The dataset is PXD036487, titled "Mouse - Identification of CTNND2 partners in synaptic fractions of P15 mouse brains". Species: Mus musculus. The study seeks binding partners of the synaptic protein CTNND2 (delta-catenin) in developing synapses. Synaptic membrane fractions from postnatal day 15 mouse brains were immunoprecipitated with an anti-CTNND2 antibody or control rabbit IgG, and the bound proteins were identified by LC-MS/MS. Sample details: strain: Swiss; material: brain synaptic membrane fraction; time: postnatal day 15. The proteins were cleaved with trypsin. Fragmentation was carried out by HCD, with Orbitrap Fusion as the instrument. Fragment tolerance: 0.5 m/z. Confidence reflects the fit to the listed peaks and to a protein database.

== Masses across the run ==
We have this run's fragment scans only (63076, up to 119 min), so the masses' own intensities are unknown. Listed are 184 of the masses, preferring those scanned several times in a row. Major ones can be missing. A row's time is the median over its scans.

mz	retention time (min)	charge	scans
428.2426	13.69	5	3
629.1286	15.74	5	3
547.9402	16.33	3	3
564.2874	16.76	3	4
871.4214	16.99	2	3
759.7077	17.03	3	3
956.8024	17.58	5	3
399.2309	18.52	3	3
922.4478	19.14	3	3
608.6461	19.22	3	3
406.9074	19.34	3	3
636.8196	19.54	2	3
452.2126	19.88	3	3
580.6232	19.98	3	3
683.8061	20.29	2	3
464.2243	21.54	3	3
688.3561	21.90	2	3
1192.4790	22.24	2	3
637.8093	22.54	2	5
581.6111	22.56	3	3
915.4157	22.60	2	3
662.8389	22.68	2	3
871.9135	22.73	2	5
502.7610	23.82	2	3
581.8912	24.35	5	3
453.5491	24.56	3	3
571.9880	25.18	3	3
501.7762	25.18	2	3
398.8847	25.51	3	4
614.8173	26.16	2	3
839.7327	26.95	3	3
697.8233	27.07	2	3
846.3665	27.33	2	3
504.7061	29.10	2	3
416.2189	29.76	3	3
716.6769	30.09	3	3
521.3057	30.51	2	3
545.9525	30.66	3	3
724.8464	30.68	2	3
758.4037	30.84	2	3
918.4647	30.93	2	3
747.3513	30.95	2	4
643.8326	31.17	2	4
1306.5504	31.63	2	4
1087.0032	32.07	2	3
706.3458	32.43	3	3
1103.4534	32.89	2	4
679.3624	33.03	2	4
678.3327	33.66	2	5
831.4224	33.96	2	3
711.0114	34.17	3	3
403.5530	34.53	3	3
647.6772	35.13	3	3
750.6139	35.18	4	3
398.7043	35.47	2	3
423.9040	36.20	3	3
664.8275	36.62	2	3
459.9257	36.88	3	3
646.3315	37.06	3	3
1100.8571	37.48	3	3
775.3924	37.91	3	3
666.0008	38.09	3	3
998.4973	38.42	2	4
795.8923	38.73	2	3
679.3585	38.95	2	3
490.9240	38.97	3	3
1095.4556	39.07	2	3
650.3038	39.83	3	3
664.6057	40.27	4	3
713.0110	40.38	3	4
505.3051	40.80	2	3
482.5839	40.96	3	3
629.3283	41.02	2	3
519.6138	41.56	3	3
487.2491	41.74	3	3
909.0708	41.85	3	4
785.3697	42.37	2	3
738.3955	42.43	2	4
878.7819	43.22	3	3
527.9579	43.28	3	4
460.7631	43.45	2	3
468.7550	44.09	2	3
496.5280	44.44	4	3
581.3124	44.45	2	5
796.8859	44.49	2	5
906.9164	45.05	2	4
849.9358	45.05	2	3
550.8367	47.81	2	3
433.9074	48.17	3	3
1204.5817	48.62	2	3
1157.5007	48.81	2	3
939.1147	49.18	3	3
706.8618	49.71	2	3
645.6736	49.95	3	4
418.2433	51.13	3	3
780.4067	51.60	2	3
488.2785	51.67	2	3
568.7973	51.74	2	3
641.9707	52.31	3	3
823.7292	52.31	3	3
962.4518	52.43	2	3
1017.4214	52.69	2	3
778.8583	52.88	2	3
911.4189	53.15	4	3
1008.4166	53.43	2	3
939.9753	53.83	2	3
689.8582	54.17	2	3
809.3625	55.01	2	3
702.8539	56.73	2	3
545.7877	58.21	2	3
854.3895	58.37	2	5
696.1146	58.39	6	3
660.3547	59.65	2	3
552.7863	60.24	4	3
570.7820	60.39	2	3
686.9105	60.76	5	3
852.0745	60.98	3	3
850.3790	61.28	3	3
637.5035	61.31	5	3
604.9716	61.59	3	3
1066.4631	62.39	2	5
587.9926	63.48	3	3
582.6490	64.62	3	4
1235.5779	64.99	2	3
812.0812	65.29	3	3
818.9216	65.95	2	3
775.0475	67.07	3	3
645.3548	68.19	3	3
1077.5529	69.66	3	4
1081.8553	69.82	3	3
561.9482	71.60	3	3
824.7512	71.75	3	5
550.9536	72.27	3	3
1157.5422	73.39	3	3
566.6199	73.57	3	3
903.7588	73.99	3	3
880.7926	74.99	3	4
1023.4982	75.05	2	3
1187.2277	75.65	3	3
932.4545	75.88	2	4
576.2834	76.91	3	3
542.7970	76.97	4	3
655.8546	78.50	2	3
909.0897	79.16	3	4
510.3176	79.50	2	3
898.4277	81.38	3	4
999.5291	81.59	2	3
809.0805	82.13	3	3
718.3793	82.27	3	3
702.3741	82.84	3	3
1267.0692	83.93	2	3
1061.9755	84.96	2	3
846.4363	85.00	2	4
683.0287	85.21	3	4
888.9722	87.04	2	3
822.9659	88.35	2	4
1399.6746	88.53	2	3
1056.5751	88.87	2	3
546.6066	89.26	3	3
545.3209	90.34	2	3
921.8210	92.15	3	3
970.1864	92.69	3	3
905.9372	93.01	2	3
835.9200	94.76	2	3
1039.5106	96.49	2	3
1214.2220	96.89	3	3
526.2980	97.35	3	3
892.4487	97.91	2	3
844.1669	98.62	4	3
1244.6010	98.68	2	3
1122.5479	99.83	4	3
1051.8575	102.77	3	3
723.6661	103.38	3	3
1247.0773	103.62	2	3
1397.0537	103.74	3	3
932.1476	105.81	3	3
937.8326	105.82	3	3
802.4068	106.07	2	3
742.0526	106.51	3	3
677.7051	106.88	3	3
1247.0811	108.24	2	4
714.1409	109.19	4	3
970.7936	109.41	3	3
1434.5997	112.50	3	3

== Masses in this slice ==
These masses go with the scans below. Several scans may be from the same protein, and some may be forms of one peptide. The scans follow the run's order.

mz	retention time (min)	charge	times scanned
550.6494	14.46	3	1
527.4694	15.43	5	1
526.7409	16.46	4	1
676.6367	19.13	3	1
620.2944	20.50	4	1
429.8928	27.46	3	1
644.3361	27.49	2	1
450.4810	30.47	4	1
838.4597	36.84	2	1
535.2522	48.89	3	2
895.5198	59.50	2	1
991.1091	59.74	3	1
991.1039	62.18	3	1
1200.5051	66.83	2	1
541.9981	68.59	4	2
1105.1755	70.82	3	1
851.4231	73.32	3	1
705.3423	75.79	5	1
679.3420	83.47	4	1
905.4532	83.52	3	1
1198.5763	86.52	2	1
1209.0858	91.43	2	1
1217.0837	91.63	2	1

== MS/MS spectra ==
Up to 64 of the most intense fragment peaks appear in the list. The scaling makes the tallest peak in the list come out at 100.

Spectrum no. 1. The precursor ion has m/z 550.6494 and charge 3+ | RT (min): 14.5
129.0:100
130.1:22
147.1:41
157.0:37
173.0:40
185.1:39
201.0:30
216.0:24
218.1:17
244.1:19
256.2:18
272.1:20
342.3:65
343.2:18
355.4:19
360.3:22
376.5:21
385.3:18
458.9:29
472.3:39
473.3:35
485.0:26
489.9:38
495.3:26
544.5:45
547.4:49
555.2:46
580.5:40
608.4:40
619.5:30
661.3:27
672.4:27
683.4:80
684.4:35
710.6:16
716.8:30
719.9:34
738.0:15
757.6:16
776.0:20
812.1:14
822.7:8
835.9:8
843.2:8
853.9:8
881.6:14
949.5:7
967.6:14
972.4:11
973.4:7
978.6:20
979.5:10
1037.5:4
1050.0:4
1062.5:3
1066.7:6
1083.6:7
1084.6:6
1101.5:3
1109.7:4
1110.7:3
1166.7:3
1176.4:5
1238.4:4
Match: AEQSKQPPTPLLGRK
P(correct): 0.99
Interpreted peaks: 129.0: y1-H2O, 683.4: y6, 342.3: y3-H2O or y6++, 147.1: y1, 173.0: a2, 580.5: b11-H2O++, 489.9: y9++, 684.4: y6 M+1, 473.3: y4, 201.0: b2, 661.3: y12++, 672.4: b6, 360.3: y3, 978.6: y9, 385.3: b7++, 967.6: b9, 881.6: y8, 979.5: y9 M+1, 949.5: b9-H2O

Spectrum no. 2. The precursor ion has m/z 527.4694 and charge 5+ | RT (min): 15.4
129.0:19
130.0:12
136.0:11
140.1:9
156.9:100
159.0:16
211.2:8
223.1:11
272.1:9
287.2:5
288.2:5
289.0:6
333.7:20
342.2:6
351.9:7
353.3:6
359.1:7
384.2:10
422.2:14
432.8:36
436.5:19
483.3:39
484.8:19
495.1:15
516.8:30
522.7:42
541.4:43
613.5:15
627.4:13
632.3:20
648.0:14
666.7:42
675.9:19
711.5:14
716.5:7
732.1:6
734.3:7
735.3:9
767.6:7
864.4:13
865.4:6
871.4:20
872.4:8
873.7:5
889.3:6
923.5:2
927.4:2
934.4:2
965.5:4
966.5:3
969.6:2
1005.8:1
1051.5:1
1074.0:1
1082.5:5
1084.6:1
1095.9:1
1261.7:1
Match: GDRQYNHPILSSATQTPTHEKPR
P(correct): 0.90
Interpreted peaks: 156.9: y1-H2O, 541.4: b9++, 483.3: y8++, 432.8: y7++, 871.4: b7, 333.7: y5++, 632.3: b11-H2O++, 436.5: b7++, 675.9: b12-H2O++, 484.8: b8++, 711.5: b13-H2O++ or y13-H2O++, 864.4: y7, 136.0: imm. Y, 384.2: y6++, 272.1: y2, 872.4: b7 M+1, 734.3: b6, 865.4: y7 M+1, 965.5: y8, 966.5: y8 M+1

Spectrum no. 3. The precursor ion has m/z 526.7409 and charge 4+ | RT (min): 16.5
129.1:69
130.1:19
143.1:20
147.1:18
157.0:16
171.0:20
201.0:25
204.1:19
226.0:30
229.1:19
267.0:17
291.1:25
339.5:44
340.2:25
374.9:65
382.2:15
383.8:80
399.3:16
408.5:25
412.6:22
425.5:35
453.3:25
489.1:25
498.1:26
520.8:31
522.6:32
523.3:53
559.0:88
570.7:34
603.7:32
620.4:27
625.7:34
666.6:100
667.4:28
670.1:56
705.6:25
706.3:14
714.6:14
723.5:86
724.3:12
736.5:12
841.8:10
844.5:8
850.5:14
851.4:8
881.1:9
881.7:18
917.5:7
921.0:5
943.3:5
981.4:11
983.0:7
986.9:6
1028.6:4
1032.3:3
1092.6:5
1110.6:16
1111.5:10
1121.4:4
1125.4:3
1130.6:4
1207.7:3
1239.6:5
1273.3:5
Match: HEDANKAVEEMNGKEMSGK
P(correct): 0.99
Interpreted peaks: 383.8: b7++, 129.1: y1-H2O, 670.1: y12++, 522.6: p-H2O++++, 620.4: y11++, 498.1: b9++, 705.6: y13++, 291.1: y3, 340.2: y6++, 453.3: b4, 204.1: y2, 147.1: y1, 267.0: b2, 1110.6: y10, 382.2: b3, 850.5: y8, 736.5: y7, 981.4: y9, 1111.5: y10 M+1, 841.8: b15++, 851.4: y8 M+1, 1239.6: y11, 1092.6: y10-H2O

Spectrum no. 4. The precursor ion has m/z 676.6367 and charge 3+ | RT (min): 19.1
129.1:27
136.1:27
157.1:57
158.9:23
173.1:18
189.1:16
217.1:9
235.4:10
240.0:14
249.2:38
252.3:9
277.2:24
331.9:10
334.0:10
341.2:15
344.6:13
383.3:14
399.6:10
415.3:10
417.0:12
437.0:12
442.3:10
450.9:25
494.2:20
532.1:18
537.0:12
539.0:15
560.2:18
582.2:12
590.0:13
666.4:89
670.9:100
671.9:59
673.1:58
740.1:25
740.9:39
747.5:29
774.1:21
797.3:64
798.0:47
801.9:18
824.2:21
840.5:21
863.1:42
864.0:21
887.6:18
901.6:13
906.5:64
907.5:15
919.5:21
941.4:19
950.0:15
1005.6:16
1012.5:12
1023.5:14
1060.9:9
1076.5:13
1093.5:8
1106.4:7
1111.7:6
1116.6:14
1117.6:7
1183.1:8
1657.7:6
Match: ESSMDFSKESPDKQQER
P(correct): 0.99
Interpreted peaks: 666.4: y11++, 797.3: y13++, 906.5: y15++, 157.1: y1-H2O, 863.1: y14++ or b15++, 450.9: y7++, 740.1: y12++, 494.2: y8++, 560.2: y4, 532.1: b5-H2O or y13+++, 189.1: a2, 950.0: y16++, 1116.6: y9, 417.0: b4-H2O, 217.1: b2, 1117.6: y9 M+1, 1111.7: b10-NH3

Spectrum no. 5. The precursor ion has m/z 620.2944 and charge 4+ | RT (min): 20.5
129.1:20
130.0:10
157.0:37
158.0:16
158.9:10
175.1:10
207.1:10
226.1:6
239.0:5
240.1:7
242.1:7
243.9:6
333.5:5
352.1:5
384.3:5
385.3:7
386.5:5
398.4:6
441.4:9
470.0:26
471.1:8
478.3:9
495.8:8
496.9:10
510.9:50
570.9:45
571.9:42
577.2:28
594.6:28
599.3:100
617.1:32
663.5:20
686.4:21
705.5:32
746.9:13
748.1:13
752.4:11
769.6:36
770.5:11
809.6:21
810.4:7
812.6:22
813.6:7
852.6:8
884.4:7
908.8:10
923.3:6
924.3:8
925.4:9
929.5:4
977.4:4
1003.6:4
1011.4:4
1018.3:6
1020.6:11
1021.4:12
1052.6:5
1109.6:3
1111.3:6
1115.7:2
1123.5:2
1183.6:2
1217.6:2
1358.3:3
Match: no confident match

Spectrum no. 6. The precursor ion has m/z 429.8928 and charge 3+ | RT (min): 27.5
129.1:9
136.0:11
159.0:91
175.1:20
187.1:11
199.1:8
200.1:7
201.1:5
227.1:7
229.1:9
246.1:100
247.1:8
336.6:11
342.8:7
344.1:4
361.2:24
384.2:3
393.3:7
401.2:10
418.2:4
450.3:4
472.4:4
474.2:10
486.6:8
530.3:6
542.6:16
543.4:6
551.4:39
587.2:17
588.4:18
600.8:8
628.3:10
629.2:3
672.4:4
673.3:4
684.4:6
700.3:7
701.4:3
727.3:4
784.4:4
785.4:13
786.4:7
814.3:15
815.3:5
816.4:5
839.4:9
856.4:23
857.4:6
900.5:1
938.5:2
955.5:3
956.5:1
Match: SVERDLNIDAR
P(correct): 0.99
Interpreted peaks: 246.1: y2, 159.0: a2, 551.4: y9++, 361.2: y3, 175.1: y1, 588.4: y5, 587.2: b5, 814.3: b7, 187.1: b2, 474.2: y4, 401.2: y10+++, 229.1: y2-NH3, 600.8: y10++, 700.3: b6, 684.4: y6-NH3, 815.3: b7 M+1, 955.5: y8-NH3, 956.5: y8-NH3 M+1

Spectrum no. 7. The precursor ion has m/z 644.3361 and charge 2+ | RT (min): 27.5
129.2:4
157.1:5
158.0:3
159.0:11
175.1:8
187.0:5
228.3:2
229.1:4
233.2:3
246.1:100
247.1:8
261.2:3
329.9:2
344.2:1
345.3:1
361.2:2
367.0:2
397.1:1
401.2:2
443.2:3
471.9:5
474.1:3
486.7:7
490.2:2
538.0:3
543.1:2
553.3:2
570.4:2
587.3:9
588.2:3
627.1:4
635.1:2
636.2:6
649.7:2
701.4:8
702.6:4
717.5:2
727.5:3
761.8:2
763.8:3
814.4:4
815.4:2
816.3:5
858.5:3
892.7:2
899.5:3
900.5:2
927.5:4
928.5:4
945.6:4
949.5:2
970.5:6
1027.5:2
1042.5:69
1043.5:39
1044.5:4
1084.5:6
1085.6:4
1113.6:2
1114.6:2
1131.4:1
Same neutral mass as scan 6, in a different charge state and at about the same time. The peaks in common include scan 6's b2, b5, b7, y1, y2, y3 and y4.
Match: SVERDLNIDAR
P(correct): 0.99
Interpreted peaks: 246.1: y2, 1042.5: b9, 1043.5: b9 M+1, 159.0: a2, 587.3: b5, 701.4: y6, 175.1: y1, 486.7: y8++, 1084.5: y9-NH3, 187.0: b2, 816.3: y7, 157.1: y1-H2O, 229.1: y2-NH3, 1085.6: y9-NH3 M+1, 814.4: b7, 927.5: b8, 474.1: y4, 815.4: b7 M+1, 361.2: y3, 344.2: y3-NH3

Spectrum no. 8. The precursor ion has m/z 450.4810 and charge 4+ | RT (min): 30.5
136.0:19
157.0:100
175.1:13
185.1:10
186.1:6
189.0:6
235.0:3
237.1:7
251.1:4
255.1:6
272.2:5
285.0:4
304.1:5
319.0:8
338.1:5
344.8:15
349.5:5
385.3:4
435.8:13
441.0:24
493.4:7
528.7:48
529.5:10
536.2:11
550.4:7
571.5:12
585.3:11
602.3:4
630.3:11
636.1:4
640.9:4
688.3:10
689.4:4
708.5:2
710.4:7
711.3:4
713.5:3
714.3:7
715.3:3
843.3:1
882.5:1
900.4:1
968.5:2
Match: SERQELADRAEELPR
P(correct): 0.99
Interpreted peaks: 157.0: y1-H2O, 528.7: y9++ or y13+++, 175.1: y1, 435.8: y7++, 571.5: y14+++, 630.3: b5, 585.3: y10++, 493.4: y8++, 714.3: y6, 189.0: a2, 255.1: y2-NH3, 272.2: y2, 251.1: b4++, 640.9: y11-H2O++, 385.3: y3, 715.3: y6 M+1

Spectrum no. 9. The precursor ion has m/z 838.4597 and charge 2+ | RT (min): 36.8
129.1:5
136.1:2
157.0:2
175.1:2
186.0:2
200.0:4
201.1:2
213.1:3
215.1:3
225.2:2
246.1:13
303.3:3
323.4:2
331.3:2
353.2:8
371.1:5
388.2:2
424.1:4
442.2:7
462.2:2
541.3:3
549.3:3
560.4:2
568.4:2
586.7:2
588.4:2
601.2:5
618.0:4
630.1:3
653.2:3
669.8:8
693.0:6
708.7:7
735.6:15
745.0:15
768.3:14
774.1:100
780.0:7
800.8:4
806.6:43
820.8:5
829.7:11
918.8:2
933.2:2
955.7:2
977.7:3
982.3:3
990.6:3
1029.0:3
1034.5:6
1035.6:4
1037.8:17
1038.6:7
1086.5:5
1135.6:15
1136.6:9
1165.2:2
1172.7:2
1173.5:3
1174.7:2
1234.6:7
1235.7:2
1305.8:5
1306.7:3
Match: EIQAVTGNSQVFVRK
P(correct): 0.99
Interpreted peaks: 774.1: y14++, 1135.6: y10, 829.7: p-H2O++, 1136.6: y10 M+1, 353.2: b3-H2O, 1234.6: y11, 442.2: b4, 1034.5: y9, 371.1: b3, 1305.8: y12, 129.1: y1-H2O, 618.0: y11++, 1035.6: y9 M+1, 303.3: y2, 541.3: b5, 1306.7: y12 M+1, 215.1: a2, 549.3: y4, 1235.7: y11 M+1

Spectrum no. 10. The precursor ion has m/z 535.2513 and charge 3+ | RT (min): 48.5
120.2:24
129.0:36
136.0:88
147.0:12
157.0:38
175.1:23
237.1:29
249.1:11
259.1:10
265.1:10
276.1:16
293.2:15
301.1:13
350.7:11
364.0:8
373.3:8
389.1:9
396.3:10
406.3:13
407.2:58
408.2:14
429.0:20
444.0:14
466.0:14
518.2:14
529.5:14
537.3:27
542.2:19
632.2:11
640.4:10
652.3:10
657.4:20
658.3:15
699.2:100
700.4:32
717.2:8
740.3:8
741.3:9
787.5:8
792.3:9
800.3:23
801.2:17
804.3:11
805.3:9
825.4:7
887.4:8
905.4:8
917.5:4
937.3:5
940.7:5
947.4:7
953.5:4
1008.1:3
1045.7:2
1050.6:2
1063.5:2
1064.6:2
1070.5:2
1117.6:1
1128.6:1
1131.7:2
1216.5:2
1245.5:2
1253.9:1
Match: GDKQLDFTYEMTR
P(correct): 0.99
Interpreted peaks: 699.2: y5, 136.0: imm. Y, 407.2: y3, 157.0: y1-H2O, 700.4: y5 M+1, 175.1: y1, 800.3: y6, 542.2: b5, 276.1: y2, 518.2: y4-H2O, 408.2: y3 M+1, 529.5: p-H2O+++, 301.1: b3, 804.3: b7, 652.3: y10++, 259.1: y2-NH3, 389.1: y3-H2O, 887.4: b8-H2O, 905.4: b8, 947.4: y7

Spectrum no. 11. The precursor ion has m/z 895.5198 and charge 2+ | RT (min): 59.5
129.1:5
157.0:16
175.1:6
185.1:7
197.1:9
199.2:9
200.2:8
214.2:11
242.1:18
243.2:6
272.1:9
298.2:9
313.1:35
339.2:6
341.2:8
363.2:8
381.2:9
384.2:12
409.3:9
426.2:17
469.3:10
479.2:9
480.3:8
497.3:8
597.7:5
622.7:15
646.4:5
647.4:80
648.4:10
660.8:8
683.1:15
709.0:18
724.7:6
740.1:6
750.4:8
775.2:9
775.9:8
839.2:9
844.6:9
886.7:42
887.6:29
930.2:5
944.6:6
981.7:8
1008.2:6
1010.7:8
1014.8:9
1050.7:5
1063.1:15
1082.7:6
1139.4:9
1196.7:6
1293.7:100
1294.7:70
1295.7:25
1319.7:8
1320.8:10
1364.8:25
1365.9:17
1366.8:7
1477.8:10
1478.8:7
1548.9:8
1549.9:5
Match: QLALAPGGTHVVALVSTR
P(correct): 0.99
Interpreted peaks: 1293.7: y13, 647.4: y13++, 1294.7: y13 M+1, 886.7: p-H2O++, 313.1: b3, 1364.8: y14, 242.1: b2, 426.2: b4, 1365.9: y14 M+1, 157.0: y1-H2O, 683.1: y14++, 214.2: a2, 1477.8: y15, 469.3: a5, 479.2: b5-H2O, 409.3: b4-NH3, 844.6: y8, 775.2: y16++, 1548.9: y16, 497.3: b5, 363.2: y3, 1478.8: y15 M+1, 1196.7: y12, 175.1: y1, 1082.7: y10, 646.4: y6, 1549.9: y16 M+1

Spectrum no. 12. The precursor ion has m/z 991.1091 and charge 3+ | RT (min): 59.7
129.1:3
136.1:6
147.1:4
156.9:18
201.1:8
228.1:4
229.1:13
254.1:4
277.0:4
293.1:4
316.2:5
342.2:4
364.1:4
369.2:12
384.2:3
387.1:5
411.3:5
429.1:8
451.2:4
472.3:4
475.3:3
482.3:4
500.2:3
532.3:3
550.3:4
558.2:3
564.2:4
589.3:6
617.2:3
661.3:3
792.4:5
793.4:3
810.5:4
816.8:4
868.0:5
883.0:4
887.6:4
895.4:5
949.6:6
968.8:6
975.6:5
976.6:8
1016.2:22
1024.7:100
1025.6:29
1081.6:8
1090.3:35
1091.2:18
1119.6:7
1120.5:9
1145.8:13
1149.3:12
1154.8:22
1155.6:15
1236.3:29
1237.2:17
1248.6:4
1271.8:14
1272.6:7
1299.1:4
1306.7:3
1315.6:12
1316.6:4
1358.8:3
Match: LDLSAYEMPSEDENQEGSEEKNGTGIK isolated at M+1
P(correct): 0.80
Lower-ranked matches: LDLSAYEMPSEDEN[Deamidated]QEGSEEKNGTGIK (0.15)
Interpreted peaks under the best match: 1024.7: y19++, 1090.3: y20++, 1236.3: y22++ or b11, 1154.8: y21++, 1271.8: y23++, 229.1: b2, 1145.8: y21-H2O++ or y21-NH3++, 429.1: b4, 201.1: a2, 1119.6: y11, 136.1: imm. Y, 589.3: y6, 868.0: y16++, 975.6: y9, 792.4: b7, 810.5: y15++, 342.2: b3, 482.3: b5-H2O, 147.1: y1, 500.2: b5, 475.3: y5, 129.1: y1-H2O

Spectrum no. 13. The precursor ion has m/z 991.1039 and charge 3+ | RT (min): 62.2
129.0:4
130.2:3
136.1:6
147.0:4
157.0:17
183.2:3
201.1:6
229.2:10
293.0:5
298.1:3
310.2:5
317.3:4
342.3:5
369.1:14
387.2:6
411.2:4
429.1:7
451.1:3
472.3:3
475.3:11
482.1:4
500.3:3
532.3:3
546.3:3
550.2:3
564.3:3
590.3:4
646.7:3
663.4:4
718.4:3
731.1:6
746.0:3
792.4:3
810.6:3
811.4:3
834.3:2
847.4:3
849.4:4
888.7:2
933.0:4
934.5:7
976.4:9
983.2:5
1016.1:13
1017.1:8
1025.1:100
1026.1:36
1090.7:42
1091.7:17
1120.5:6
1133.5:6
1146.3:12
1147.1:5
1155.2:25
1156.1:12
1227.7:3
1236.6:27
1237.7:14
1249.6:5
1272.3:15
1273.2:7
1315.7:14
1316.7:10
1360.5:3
Match: LDLSAYEMPSEDENQEGSEEKN[Deamidated]GTGIK
P(correct): 0.98
Interpreted peaks: 1025.1: y19++, 1090.7: y20++, 1236.6: b11 or y22++, 1155.2: y21++, 1272.3: y23++, 1315.7: y24++, 1016.1: y19-H2O++, 1146.3: y21-H2O++, 475.3: y5, 229.2: b2, 976.4: y9 or y18++, 429.1: b4, 201.1: a2, 136.1: imm. Y, 1120.5: y11, 342.3: b3, 1249.6: y12, 129.0: y1-H2O, 933.0: y17++, 147.0: y1, 317.3: y3, 590.3: y6, 411.2: b4-H2O, 663.4: b6, 792.4: b7, 532.3: y10++, 500.3: b5, 718.4: y7, 847.4: y8

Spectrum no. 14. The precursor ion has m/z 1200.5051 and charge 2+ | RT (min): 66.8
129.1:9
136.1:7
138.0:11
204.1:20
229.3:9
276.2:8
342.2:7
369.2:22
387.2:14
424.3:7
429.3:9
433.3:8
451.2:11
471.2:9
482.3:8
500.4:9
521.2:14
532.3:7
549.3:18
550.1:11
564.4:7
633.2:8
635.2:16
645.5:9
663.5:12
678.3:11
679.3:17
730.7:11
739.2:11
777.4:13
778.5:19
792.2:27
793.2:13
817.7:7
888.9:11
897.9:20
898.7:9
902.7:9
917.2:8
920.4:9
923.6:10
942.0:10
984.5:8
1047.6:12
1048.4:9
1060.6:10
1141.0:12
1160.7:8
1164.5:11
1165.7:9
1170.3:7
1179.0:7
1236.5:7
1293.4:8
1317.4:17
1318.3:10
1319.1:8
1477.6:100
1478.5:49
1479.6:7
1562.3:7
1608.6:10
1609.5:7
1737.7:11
Relative to scan 13, the neutral mass is about 571.29 Da lighter. Shared peaks include scan 13's b2, b3, b4, b5, b6 and b7. Shifted by that mass, divided by the ion's charge: scan 13's y8 to 276.2 (y2 here), y11 to 549.3 (y5 here), y12 to 678.3 (y6 here), y19++ to 739.2 (y13++ here).
Match: LDLSAYEMPSEDENQEGSEEK
P(correct): 0.99
Interpreted peaks: 1477.6: y13, 1478.5: y13 M+1, 792.2: b7, 549.3: y5, 387.2: y3-H2O, 793.2: b7 M+1, 663.5: b6, 1737.7: y15, 739.2: y13++, 678.3: y6, 1164.5: y10, 942.0: y16-H2O++, 1608.6: y14, 645.5: b6-H2O, 920.4: y8, 500.4: b5, 229.3: b2, 1165.7: y10 M+1, 129.1: y1-H2O, 429.3: b4, 482.3: b5-H2O, 1293.4: y11, 276.2: y2, 532.3: y5-NH3, 342.2: b3, 1609.5: y14 M+1, 1236.5: b11, 136.1: imm. Y

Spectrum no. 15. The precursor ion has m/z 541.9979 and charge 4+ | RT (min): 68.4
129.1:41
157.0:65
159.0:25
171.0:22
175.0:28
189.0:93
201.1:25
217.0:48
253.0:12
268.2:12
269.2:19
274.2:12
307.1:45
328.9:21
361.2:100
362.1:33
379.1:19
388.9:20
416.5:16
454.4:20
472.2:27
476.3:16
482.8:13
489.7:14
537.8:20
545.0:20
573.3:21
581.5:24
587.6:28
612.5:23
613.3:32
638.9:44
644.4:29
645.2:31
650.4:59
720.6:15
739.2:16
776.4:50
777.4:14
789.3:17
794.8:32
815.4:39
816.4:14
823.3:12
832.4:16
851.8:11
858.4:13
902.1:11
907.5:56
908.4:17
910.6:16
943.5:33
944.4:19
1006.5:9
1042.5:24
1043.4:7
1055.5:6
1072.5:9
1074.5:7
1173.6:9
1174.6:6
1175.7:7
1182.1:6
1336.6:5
Match: SEDTAREIEQVMYHDWR
P(correct): 0.99
Interpreted peaks: 361.2: y2, 189.0: a2, 157.0: y1-H2O, 650.4: y15+++, 907.5: y6, 776.4: y5, 217.0: b2, 307.1: y4++, 362.1: y2 M+1, 613.3: y4, 175.0: y1, 159.0: imm. W, 388.9: y5++, 537.8: p-H2O++++, 454.4: y6++, 379.1: y8+++, 908.4: y6 M+1, 789.3: b7, 476.3: y3, 777.4: y5 M+1, 1006.5: y7

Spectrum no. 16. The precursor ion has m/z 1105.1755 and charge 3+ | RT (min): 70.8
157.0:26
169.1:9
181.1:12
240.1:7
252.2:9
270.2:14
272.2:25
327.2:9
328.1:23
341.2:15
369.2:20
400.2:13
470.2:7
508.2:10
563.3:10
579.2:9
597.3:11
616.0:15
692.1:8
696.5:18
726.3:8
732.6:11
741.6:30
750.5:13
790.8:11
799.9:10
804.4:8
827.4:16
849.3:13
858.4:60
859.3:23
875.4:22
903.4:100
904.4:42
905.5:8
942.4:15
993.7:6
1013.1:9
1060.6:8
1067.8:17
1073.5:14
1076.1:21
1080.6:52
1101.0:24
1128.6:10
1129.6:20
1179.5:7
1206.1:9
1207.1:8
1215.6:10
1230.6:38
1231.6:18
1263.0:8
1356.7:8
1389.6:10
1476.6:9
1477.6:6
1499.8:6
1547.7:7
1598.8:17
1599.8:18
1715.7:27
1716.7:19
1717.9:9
Match: DTDRAASSVPETPTAVPAASSSSWDTYYQPR
P(correct): 0.99
Interpreted peaks: 903.4: b9, 858.4: y15++, 904.4: b9 M+1, 1230.6: b12, 741.6: b15-H2O++, 1715.7: y15, 157.0: y1-H2O, 272.2: y2, 1129.6: b11, 1716.7: y15 M+1, 1599.8: y30++, 1231.6: b12 M+1, 1598.8: b16, 827.4: y6, 616.0: b12++, 942.4: y7, 400.2: y3, 750.5: b15++, 1389.6: y11, 563.3: y4, 799.9: b16++, 1128.6: y8, 1215.6: y9, 1206.1: y22++, 1476.6: y12, 804.4: b8, 726.3: y5, 470.2: b4-H2O, 1547.7: y13, 1499.8: b15, 1477.6: y12 M+1

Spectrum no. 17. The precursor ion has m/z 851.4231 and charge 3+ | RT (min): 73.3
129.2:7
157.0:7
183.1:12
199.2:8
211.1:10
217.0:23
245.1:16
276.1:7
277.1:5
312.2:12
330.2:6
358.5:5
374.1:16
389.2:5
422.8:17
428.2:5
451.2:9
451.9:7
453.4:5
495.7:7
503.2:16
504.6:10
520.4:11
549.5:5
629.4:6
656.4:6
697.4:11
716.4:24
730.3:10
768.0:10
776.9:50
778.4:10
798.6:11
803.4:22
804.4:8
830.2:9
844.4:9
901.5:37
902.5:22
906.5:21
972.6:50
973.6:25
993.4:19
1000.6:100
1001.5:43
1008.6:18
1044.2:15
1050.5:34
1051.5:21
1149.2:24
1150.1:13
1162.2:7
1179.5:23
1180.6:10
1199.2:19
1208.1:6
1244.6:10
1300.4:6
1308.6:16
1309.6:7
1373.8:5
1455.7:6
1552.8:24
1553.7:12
Match: RLSYPLGGGVPFEEGSCSPETLTR
P(correct): 0.99
Interpreted peaks: 1000.6: b10, 776.9: y14++, 972.6: a10, 1001.5: b10 M+1, 901.5: b9, 1050.5: y10, 1552.8: y14, 716.4: y6, 1179.5: y11, 902.5: b9 M+1, 803.4: y7, 1051.5: y10 M+1, 906.5: y8, 993.4: y9, 422.8: b8++, 1308.6: y12, 503.2: b4-NH3, 1553.7: y14 M+1, 520.4: b4, 768.0: y14-H2O++, 1180.6: y11 M+1, 1244.6: b12, 730.3: b6, 844.4: b8, 451.2: b9++, 804.4: y7 M+1, 129.2: a1, 1309.6: y12 M+1, 276.1: y2, 1455.7: y13, 549.5: b11++, 389.2: y3, 1373.8: b13

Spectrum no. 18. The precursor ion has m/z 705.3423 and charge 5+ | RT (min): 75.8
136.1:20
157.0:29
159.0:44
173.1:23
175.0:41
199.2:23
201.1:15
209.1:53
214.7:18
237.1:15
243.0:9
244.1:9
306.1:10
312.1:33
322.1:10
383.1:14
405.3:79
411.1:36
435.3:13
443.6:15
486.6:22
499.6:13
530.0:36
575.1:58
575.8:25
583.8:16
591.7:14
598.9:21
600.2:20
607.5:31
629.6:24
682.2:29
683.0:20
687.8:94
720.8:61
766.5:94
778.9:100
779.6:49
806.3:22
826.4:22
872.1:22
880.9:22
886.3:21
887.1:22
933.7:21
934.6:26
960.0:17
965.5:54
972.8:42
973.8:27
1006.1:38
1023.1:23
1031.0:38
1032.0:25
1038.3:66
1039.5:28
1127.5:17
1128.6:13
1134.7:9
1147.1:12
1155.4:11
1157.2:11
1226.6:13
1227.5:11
Match: HACVPVDFEEVHVSSNADEEDIRNAIMAIRR
P(correct): 0.99
Interpreted peaks: 687.8: y18+++, 766.5: y20+++, 1038.3: y27+++, 720.8: y19+++, 209.1: b2, 972.8: y25+++, 175.0: y1, 1006.1: y26+++, 1031.0: y18++, 411.1: b4, 312.1: b3, 607.5: y10++ or b6, 157.0: y1-H2O or b3++, 934.6: y24+++, 887.1: y15++, 960.0: b18-H2O++ or b26+++, 1127.5: b10, 383.1: a4, 591.7: y15+++, 499.6: b9++, 1128.6: b10 M+1, 435.3: b8++, 1226.6: b11, 1155.4: b21++, 1227.5: b11 M+1

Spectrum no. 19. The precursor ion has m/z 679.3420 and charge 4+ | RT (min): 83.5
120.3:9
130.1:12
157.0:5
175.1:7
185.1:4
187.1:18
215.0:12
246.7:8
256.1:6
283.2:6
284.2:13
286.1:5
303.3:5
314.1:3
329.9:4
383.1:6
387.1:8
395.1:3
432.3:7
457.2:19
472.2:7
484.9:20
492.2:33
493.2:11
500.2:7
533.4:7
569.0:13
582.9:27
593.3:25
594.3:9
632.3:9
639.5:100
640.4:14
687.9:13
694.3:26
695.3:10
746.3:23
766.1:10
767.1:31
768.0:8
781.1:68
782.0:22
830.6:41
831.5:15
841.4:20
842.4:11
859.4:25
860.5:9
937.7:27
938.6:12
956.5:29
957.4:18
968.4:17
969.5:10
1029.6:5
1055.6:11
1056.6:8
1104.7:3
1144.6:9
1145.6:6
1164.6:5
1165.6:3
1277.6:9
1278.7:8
Match: RQGDPNYHPVLPWVVDFTTPYGR
P(correct): 0.99
Interpreted peaks: 639.5: b11++, 781.1: b13++, 830.6: b14++, 492.2: y4, 767.1: y13-H2O++, 956.5: y8, 582.9: b10++, 937.7: b16++, 694.3: y6, 593.3: y5, 841.4: y7, 484.9: b8++, 457.2: b4, 957.4: y8 M+1, 968.4: b8, 687.9: b12++, 215.0: y2-NH3, 493.2: y4 M+1, 842.4: y7 M+1, 1055.6: y9, 695.3: y6 M+1, 969.5: b8 M+1, 594.3: y5 M+1, 1277.6: b11, 246.7: y4++, 1278.7: b11 M+1, 1056.6: y9 M+1, 533.4: b9++, 175.1: y1, 1164.6: b10, 157.0: y1-H2O, 314.1: a3, 395.1: y3, 1165.6: b10 M+1

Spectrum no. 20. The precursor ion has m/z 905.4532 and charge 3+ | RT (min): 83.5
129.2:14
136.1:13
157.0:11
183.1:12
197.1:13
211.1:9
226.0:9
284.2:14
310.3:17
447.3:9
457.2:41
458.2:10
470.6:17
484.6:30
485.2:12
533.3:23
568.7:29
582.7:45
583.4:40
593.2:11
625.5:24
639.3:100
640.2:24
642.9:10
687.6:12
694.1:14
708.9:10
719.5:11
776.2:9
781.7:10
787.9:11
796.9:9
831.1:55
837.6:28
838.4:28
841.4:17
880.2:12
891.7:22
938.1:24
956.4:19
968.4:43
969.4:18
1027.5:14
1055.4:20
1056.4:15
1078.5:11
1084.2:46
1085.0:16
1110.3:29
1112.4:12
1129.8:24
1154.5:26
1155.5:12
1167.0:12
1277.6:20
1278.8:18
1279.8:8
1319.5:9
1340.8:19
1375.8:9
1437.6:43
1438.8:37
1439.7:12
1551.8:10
Same neutral mass as scan 19, at another charge and at about the same time. Recurring here: scan 19's b9++, b10++, b11, b11++, y5, y7, y8 and y9.
Match: RQGDPNYHPVLPWVVDFTTPYGR
P(correct): 0.99
Interpreted peaks: 639.3: b11++, 582.7: b10++, 1437.6: y12, 968.4: b8, 457.2: b4, 1438.8: y12 M+1, 484.6: b8++, 1154.5: y10, 625.5: b16+++, 1129.8: y19++, 533.3: b9++, 1277.6: b11, 1055.4: y9, 956.4: y8, 969.4: b8 M+1, 841.4: y7, 1056.4: y9 M+1, 136.1: imm. Y, 1155.5: y10 M+1, 880.2: b15++, 1112.4: b19++, 593.2: y5, 719.5: y12++, 157.0: y1-H2O, 458.2: b4 M+1, 776.2: y13++

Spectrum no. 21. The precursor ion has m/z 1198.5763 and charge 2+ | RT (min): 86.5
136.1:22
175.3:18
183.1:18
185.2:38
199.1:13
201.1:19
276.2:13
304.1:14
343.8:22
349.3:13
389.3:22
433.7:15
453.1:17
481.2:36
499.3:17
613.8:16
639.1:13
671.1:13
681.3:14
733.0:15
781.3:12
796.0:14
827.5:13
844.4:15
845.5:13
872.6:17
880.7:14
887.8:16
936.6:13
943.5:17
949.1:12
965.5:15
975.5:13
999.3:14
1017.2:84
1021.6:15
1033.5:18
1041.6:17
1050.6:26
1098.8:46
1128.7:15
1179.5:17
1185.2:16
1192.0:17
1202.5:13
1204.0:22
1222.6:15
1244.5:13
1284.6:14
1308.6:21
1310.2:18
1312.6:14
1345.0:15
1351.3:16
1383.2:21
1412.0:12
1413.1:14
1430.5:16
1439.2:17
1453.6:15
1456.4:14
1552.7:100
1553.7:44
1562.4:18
Relative to scan 17, the neutral mass is about 156.11 Da lighter. The peaks in common include that scan's y2, y3, y10, y11, y12 and y14. Moved by the same mass: scan 17's b10 to 844.4 (b9 here).
Match: LSYPLGGGVPFEEGSCSPETLTR
P(correct): 0.90
Interpreted peaks: 1552.7: y14, 1017.2: y20++, 1098.8: y21++, 1553.7: y14 M+1, 1050.6: y10, 136.1: imm. Y, 389.3: y3, 1308.6: y12, 201.1: b2, 1033.5: y10-NH3, 183.1: b2-H2O, 1179.5: y11, 844.4: b9, 975.5: y9-H2O, 276.2: y2

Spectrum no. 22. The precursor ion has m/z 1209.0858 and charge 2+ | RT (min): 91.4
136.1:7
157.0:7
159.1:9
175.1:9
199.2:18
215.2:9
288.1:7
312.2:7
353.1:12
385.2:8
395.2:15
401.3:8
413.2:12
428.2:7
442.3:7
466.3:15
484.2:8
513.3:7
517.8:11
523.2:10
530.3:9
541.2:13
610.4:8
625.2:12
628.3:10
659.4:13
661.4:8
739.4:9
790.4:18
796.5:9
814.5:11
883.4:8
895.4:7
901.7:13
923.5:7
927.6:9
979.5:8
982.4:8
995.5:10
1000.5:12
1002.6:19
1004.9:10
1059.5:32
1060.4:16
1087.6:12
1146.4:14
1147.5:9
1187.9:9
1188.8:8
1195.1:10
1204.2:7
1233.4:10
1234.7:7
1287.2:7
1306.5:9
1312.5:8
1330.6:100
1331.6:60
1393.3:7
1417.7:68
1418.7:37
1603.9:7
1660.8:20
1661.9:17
Match: VVLTAGSEGWSPSSGPDMEELLR
P(correct): 0.99
Interpreted peaks: 1330.6: y12, 1417.7: y13, 1331.6: y12 M+1, 1418.7: y13 M+1, 1059.5: y9, 1660.8: y15, 1002.6: y8, 199.2: b2, 790.4: y6, 1661.9: y15 M+1, 1060.4: y9 M+1, 395.2: b4-H2O, 466.3: b5-H2O, 541.2: b6, 659.4: y5, 413.2: b4, 1087.6: b11, 1000.5: b10, 814.5: b9, 523.2: b6-H2O, 628.3: b7, 739.4: b8-H2O, 796.5: b9-H2O, 159.1: imm. W, 530.3: y4, 175.1: y1, 610.4: b7-H2O, 385.2: a4, 982.4: b10-H2O, 401.3: y3, 1312.5: y12-H2O, 484.2: b5, 1603.9: y14, 312.2: b3, 157.0: y1-H2O, 288.1: y2, 895.4: y16++

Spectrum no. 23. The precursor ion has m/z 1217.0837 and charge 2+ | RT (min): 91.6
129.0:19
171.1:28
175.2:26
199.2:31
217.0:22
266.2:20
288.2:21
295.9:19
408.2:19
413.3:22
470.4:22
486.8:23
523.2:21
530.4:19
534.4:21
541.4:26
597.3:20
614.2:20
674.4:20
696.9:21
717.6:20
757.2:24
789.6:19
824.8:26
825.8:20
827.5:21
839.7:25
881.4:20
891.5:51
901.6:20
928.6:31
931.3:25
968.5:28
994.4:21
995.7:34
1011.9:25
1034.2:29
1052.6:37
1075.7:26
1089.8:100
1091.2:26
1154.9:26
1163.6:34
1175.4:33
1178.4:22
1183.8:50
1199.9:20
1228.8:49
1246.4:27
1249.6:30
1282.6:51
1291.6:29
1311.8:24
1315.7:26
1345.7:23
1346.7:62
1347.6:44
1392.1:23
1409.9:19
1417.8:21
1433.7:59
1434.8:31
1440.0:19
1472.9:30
Relative to scan 22, this peptide measures about 16.00 Da heavier. Recurring here: that scan's b2, b4, b6, y1, y2 and y4. Shifted by that mass: scan 22's y9 to 1075.7, y12 to 1346.7, y13 to 1433.7.
Match: VVLTAGSEGWSPSSGPDM[Oxidation]EELLR
P(correct): 0.99
Interpreted peaks: 1346.7: y12, 1433.7: y13, 1347.6: y12 M+1, 1434.8: y13 M+1, 199.2: b2, 1249.6: y11, 171.1: a2, 541.4: b6, 175.2: y1, 1075.7: y9, 413.3: b4, 288.2: y2, 717.6: y13++, 530.4: y4

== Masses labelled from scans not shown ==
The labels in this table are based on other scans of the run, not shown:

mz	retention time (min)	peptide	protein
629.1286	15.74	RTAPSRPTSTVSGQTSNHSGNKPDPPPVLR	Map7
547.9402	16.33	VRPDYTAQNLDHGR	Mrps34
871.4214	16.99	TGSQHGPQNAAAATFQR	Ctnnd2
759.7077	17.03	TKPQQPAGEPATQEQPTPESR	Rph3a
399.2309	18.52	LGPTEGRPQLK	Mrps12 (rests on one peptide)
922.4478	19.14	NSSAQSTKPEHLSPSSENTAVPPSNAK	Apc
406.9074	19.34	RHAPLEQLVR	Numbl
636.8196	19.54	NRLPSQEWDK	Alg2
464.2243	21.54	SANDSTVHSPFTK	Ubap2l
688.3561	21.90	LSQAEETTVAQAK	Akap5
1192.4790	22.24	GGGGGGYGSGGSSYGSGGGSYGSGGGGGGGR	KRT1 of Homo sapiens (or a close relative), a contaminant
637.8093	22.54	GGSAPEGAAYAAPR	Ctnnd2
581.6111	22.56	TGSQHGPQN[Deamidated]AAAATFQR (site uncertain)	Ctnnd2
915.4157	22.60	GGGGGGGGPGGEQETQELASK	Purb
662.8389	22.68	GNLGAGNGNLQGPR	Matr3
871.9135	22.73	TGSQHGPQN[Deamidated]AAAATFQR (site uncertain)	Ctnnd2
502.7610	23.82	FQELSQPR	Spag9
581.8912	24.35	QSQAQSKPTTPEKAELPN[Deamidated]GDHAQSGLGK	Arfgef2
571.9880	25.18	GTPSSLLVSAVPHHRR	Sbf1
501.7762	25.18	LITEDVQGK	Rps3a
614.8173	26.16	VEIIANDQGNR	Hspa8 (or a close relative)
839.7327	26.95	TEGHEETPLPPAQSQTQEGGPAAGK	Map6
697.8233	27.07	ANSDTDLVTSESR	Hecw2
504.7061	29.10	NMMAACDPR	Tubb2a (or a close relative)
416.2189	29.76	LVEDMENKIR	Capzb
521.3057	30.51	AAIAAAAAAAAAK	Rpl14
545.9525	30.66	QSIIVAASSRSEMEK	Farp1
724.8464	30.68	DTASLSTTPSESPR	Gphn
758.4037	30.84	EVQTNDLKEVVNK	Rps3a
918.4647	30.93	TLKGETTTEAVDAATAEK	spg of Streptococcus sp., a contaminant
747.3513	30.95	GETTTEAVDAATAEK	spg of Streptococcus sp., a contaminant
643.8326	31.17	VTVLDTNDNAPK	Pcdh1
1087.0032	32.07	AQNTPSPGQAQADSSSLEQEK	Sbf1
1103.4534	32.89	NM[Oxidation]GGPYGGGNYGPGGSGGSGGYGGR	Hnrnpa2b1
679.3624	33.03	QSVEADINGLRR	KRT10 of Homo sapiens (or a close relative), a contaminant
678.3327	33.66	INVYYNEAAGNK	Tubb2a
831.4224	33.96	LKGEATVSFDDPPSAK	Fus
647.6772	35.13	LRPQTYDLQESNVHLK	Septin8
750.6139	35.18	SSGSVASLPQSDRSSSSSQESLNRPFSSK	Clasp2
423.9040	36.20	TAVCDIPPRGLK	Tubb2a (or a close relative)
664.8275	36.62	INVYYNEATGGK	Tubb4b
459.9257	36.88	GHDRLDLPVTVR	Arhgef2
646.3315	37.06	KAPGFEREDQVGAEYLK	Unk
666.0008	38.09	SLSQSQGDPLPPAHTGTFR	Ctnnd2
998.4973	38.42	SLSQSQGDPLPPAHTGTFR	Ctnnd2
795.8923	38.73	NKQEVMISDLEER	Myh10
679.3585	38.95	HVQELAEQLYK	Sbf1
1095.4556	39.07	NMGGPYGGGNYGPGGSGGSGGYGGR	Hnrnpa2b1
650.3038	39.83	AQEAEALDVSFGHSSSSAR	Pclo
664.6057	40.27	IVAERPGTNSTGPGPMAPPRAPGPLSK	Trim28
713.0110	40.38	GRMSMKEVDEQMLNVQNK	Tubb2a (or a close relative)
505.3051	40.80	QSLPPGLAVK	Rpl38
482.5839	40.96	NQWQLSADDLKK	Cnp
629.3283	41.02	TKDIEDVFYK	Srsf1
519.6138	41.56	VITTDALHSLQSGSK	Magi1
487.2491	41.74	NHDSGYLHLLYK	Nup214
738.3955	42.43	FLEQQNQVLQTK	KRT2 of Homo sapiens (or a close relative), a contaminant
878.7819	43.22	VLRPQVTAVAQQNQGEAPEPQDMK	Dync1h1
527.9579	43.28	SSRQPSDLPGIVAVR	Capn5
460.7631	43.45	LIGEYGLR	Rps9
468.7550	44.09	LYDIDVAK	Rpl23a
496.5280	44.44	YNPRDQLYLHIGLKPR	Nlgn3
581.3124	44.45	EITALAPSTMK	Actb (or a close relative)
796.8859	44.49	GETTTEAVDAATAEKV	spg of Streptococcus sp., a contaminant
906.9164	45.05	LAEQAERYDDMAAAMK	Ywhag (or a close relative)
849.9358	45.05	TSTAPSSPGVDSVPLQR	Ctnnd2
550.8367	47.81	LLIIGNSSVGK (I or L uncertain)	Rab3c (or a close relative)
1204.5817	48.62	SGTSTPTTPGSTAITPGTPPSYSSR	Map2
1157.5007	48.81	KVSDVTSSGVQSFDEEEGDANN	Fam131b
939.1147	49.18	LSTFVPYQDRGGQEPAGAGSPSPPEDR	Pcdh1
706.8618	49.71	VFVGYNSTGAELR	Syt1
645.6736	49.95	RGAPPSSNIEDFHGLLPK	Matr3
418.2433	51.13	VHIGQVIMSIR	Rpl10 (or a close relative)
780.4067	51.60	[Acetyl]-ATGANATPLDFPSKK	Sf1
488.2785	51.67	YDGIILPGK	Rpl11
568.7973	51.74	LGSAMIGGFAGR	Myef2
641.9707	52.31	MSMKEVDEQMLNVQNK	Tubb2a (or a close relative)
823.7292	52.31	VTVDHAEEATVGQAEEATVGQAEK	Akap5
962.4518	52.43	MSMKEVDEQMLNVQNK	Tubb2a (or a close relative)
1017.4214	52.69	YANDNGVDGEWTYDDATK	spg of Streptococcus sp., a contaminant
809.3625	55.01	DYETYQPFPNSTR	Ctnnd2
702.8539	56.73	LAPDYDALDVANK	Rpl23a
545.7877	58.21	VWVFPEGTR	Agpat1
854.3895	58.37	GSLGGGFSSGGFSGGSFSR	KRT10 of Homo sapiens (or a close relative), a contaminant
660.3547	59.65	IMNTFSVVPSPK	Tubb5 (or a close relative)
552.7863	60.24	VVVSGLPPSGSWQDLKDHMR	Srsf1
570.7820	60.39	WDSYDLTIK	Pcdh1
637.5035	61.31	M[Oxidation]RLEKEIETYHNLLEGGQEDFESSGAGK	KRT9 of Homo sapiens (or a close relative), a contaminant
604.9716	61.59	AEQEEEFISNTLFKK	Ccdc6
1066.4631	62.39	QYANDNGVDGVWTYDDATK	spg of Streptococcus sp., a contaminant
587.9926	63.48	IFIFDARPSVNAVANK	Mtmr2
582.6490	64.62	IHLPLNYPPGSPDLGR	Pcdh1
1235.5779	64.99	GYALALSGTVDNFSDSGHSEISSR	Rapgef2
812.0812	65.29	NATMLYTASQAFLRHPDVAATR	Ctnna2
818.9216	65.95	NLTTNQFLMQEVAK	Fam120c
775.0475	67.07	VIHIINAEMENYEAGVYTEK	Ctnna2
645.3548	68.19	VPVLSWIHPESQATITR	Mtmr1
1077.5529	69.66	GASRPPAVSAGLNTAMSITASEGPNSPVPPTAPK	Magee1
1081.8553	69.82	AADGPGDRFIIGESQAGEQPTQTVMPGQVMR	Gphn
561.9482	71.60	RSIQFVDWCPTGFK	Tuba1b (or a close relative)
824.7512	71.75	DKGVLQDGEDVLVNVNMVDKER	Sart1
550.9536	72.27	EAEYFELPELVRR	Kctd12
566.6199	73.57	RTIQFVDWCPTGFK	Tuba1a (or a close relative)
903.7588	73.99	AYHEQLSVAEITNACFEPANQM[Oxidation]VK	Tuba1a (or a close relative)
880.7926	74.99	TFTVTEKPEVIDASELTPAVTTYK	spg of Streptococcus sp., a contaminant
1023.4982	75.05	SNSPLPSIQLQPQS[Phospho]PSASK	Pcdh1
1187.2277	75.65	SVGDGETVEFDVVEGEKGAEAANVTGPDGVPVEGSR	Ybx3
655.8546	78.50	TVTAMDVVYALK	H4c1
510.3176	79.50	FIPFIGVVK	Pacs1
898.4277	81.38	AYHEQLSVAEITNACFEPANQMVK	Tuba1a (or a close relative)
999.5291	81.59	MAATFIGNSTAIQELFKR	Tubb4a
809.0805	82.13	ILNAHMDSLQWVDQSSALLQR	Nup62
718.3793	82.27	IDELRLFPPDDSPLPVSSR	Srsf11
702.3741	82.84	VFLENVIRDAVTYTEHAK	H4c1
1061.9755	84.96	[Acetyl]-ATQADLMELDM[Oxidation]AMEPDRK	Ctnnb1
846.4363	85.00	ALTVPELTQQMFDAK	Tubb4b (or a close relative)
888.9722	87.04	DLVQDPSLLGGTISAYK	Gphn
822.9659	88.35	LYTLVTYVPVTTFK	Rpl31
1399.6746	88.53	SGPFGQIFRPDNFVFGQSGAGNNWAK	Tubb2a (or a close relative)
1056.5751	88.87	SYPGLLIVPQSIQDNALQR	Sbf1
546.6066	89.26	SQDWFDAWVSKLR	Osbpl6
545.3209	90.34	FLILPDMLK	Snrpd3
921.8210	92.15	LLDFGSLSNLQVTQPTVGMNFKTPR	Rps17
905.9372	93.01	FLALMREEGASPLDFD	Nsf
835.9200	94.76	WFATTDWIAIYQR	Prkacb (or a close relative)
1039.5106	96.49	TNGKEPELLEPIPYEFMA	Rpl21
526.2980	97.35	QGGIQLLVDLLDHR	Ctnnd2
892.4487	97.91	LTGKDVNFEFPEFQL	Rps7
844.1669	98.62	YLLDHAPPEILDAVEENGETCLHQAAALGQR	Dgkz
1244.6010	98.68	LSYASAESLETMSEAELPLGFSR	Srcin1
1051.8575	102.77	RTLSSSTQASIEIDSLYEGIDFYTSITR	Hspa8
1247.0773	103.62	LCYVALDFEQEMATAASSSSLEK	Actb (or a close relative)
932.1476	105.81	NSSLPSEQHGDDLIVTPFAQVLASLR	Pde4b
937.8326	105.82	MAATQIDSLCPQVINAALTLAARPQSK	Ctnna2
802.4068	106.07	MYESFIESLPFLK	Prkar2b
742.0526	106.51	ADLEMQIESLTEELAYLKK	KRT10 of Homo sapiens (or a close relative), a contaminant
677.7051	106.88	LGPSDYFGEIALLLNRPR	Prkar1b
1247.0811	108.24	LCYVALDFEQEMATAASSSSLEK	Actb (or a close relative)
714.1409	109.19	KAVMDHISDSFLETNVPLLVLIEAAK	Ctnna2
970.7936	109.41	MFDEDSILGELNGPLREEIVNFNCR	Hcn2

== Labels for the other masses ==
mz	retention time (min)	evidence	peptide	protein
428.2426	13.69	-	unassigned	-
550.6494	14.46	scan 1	AEQSKQPPTPLLGRK	Sptbn4
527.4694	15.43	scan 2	GDRQYNHPILSSATQTPTHEKPR	Shisa6
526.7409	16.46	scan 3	HEDANKAVEEMNGKEMSGK	a variant or close relative of Pabpc1
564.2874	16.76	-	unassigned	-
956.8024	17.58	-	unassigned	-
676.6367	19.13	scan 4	ESSMDFSKESPDKQQER	Myo9a
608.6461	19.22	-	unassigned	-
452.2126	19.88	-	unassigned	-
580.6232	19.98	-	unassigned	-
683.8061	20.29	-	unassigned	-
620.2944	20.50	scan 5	unassigned	-
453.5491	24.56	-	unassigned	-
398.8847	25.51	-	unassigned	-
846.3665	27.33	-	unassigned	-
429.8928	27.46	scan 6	SVERDLNIDAR	Wdr81
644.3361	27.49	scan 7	SVERDLNIDAR	Wdr81
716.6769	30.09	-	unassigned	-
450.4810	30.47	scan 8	SERQELADRAEELPR	Sptbn4
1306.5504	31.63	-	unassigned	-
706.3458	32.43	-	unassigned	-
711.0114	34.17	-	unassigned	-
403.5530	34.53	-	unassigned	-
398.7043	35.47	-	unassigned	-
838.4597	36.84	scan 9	EIQAVTGNSQVFVRK	Rdh11
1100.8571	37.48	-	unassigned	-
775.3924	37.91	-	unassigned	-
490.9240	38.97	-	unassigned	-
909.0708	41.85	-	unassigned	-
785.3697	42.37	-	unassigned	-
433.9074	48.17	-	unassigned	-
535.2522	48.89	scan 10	GDKQLDFTYEMTR	Wdr81
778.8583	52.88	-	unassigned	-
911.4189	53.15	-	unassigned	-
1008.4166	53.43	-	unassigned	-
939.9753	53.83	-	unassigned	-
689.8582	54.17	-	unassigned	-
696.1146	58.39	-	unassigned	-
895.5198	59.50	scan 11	QLALAPGGTHVVALVSTR	Wdr81
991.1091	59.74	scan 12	LDLSAYEMPSEDENQEGSEEKNGTGIK isolated at M+1 (uncertain)	Wdr81
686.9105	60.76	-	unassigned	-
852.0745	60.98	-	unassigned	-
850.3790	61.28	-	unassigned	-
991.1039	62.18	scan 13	LDLSAYEMPSEDENQEGSEEKN[Deamidated]GTGIK	Wdr81
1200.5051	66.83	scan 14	LDLSAYEMPSEDENQEGSEEK	Wdr81
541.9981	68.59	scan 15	SEDTAREIEQVMYHDWR	Mrps34
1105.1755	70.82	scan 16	DTDRAASSVPETPTAVPAASSSSWDTYYQPR	Abhd16a
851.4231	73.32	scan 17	RLSYPLGGGVPFEEGSCSPETLTR	Wdr81
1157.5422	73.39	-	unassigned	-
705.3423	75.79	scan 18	HACVPVDFEEVHVSSNADEEDIRNAIMAIRR	Idh3g
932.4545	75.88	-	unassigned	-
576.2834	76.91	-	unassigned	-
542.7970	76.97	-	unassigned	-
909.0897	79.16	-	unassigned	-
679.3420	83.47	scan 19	RQGDPNYHPVLPWVVDFTTPYGR	Wdr81
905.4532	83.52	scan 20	RQGDPNYHPVLPWVVDFTTPYGR	Wdr81
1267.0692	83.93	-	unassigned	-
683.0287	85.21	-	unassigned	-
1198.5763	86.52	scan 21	LSYPLGGGVPFEEGSCSPETLTR	Wdr81
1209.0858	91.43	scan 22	VVLTAGSEGWSPSSGPDMEELLR	Wdr81
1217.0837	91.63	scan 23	VVLTAGSEGWSPSSGPDM[Oxidation]EELLR	Wdr81
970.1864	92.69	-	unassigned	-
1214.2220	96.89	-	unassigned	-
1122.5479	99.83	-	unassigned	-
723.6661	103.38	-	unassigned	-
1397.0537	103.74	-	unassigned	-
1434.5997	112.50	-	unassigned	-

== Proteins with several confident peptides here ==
- Scans 1 and 8: 2 peptides of Spectrin beta chain (Sptbn4, Q8VIE5). These scans cover residues 2114-2128 and 2227-2241 of its 2561 residues.
- Scans 6, 7, 10, 11, 12, 13, 14, 17, 19, 20, 21, 22 and 23: 9 peptides of WD repeat-containing protein 81 (Wdr81, Q5ND34). These scans cover residues 10-61, 112-135, 299-325, 371-393 and 407-419 of its 1934 residues.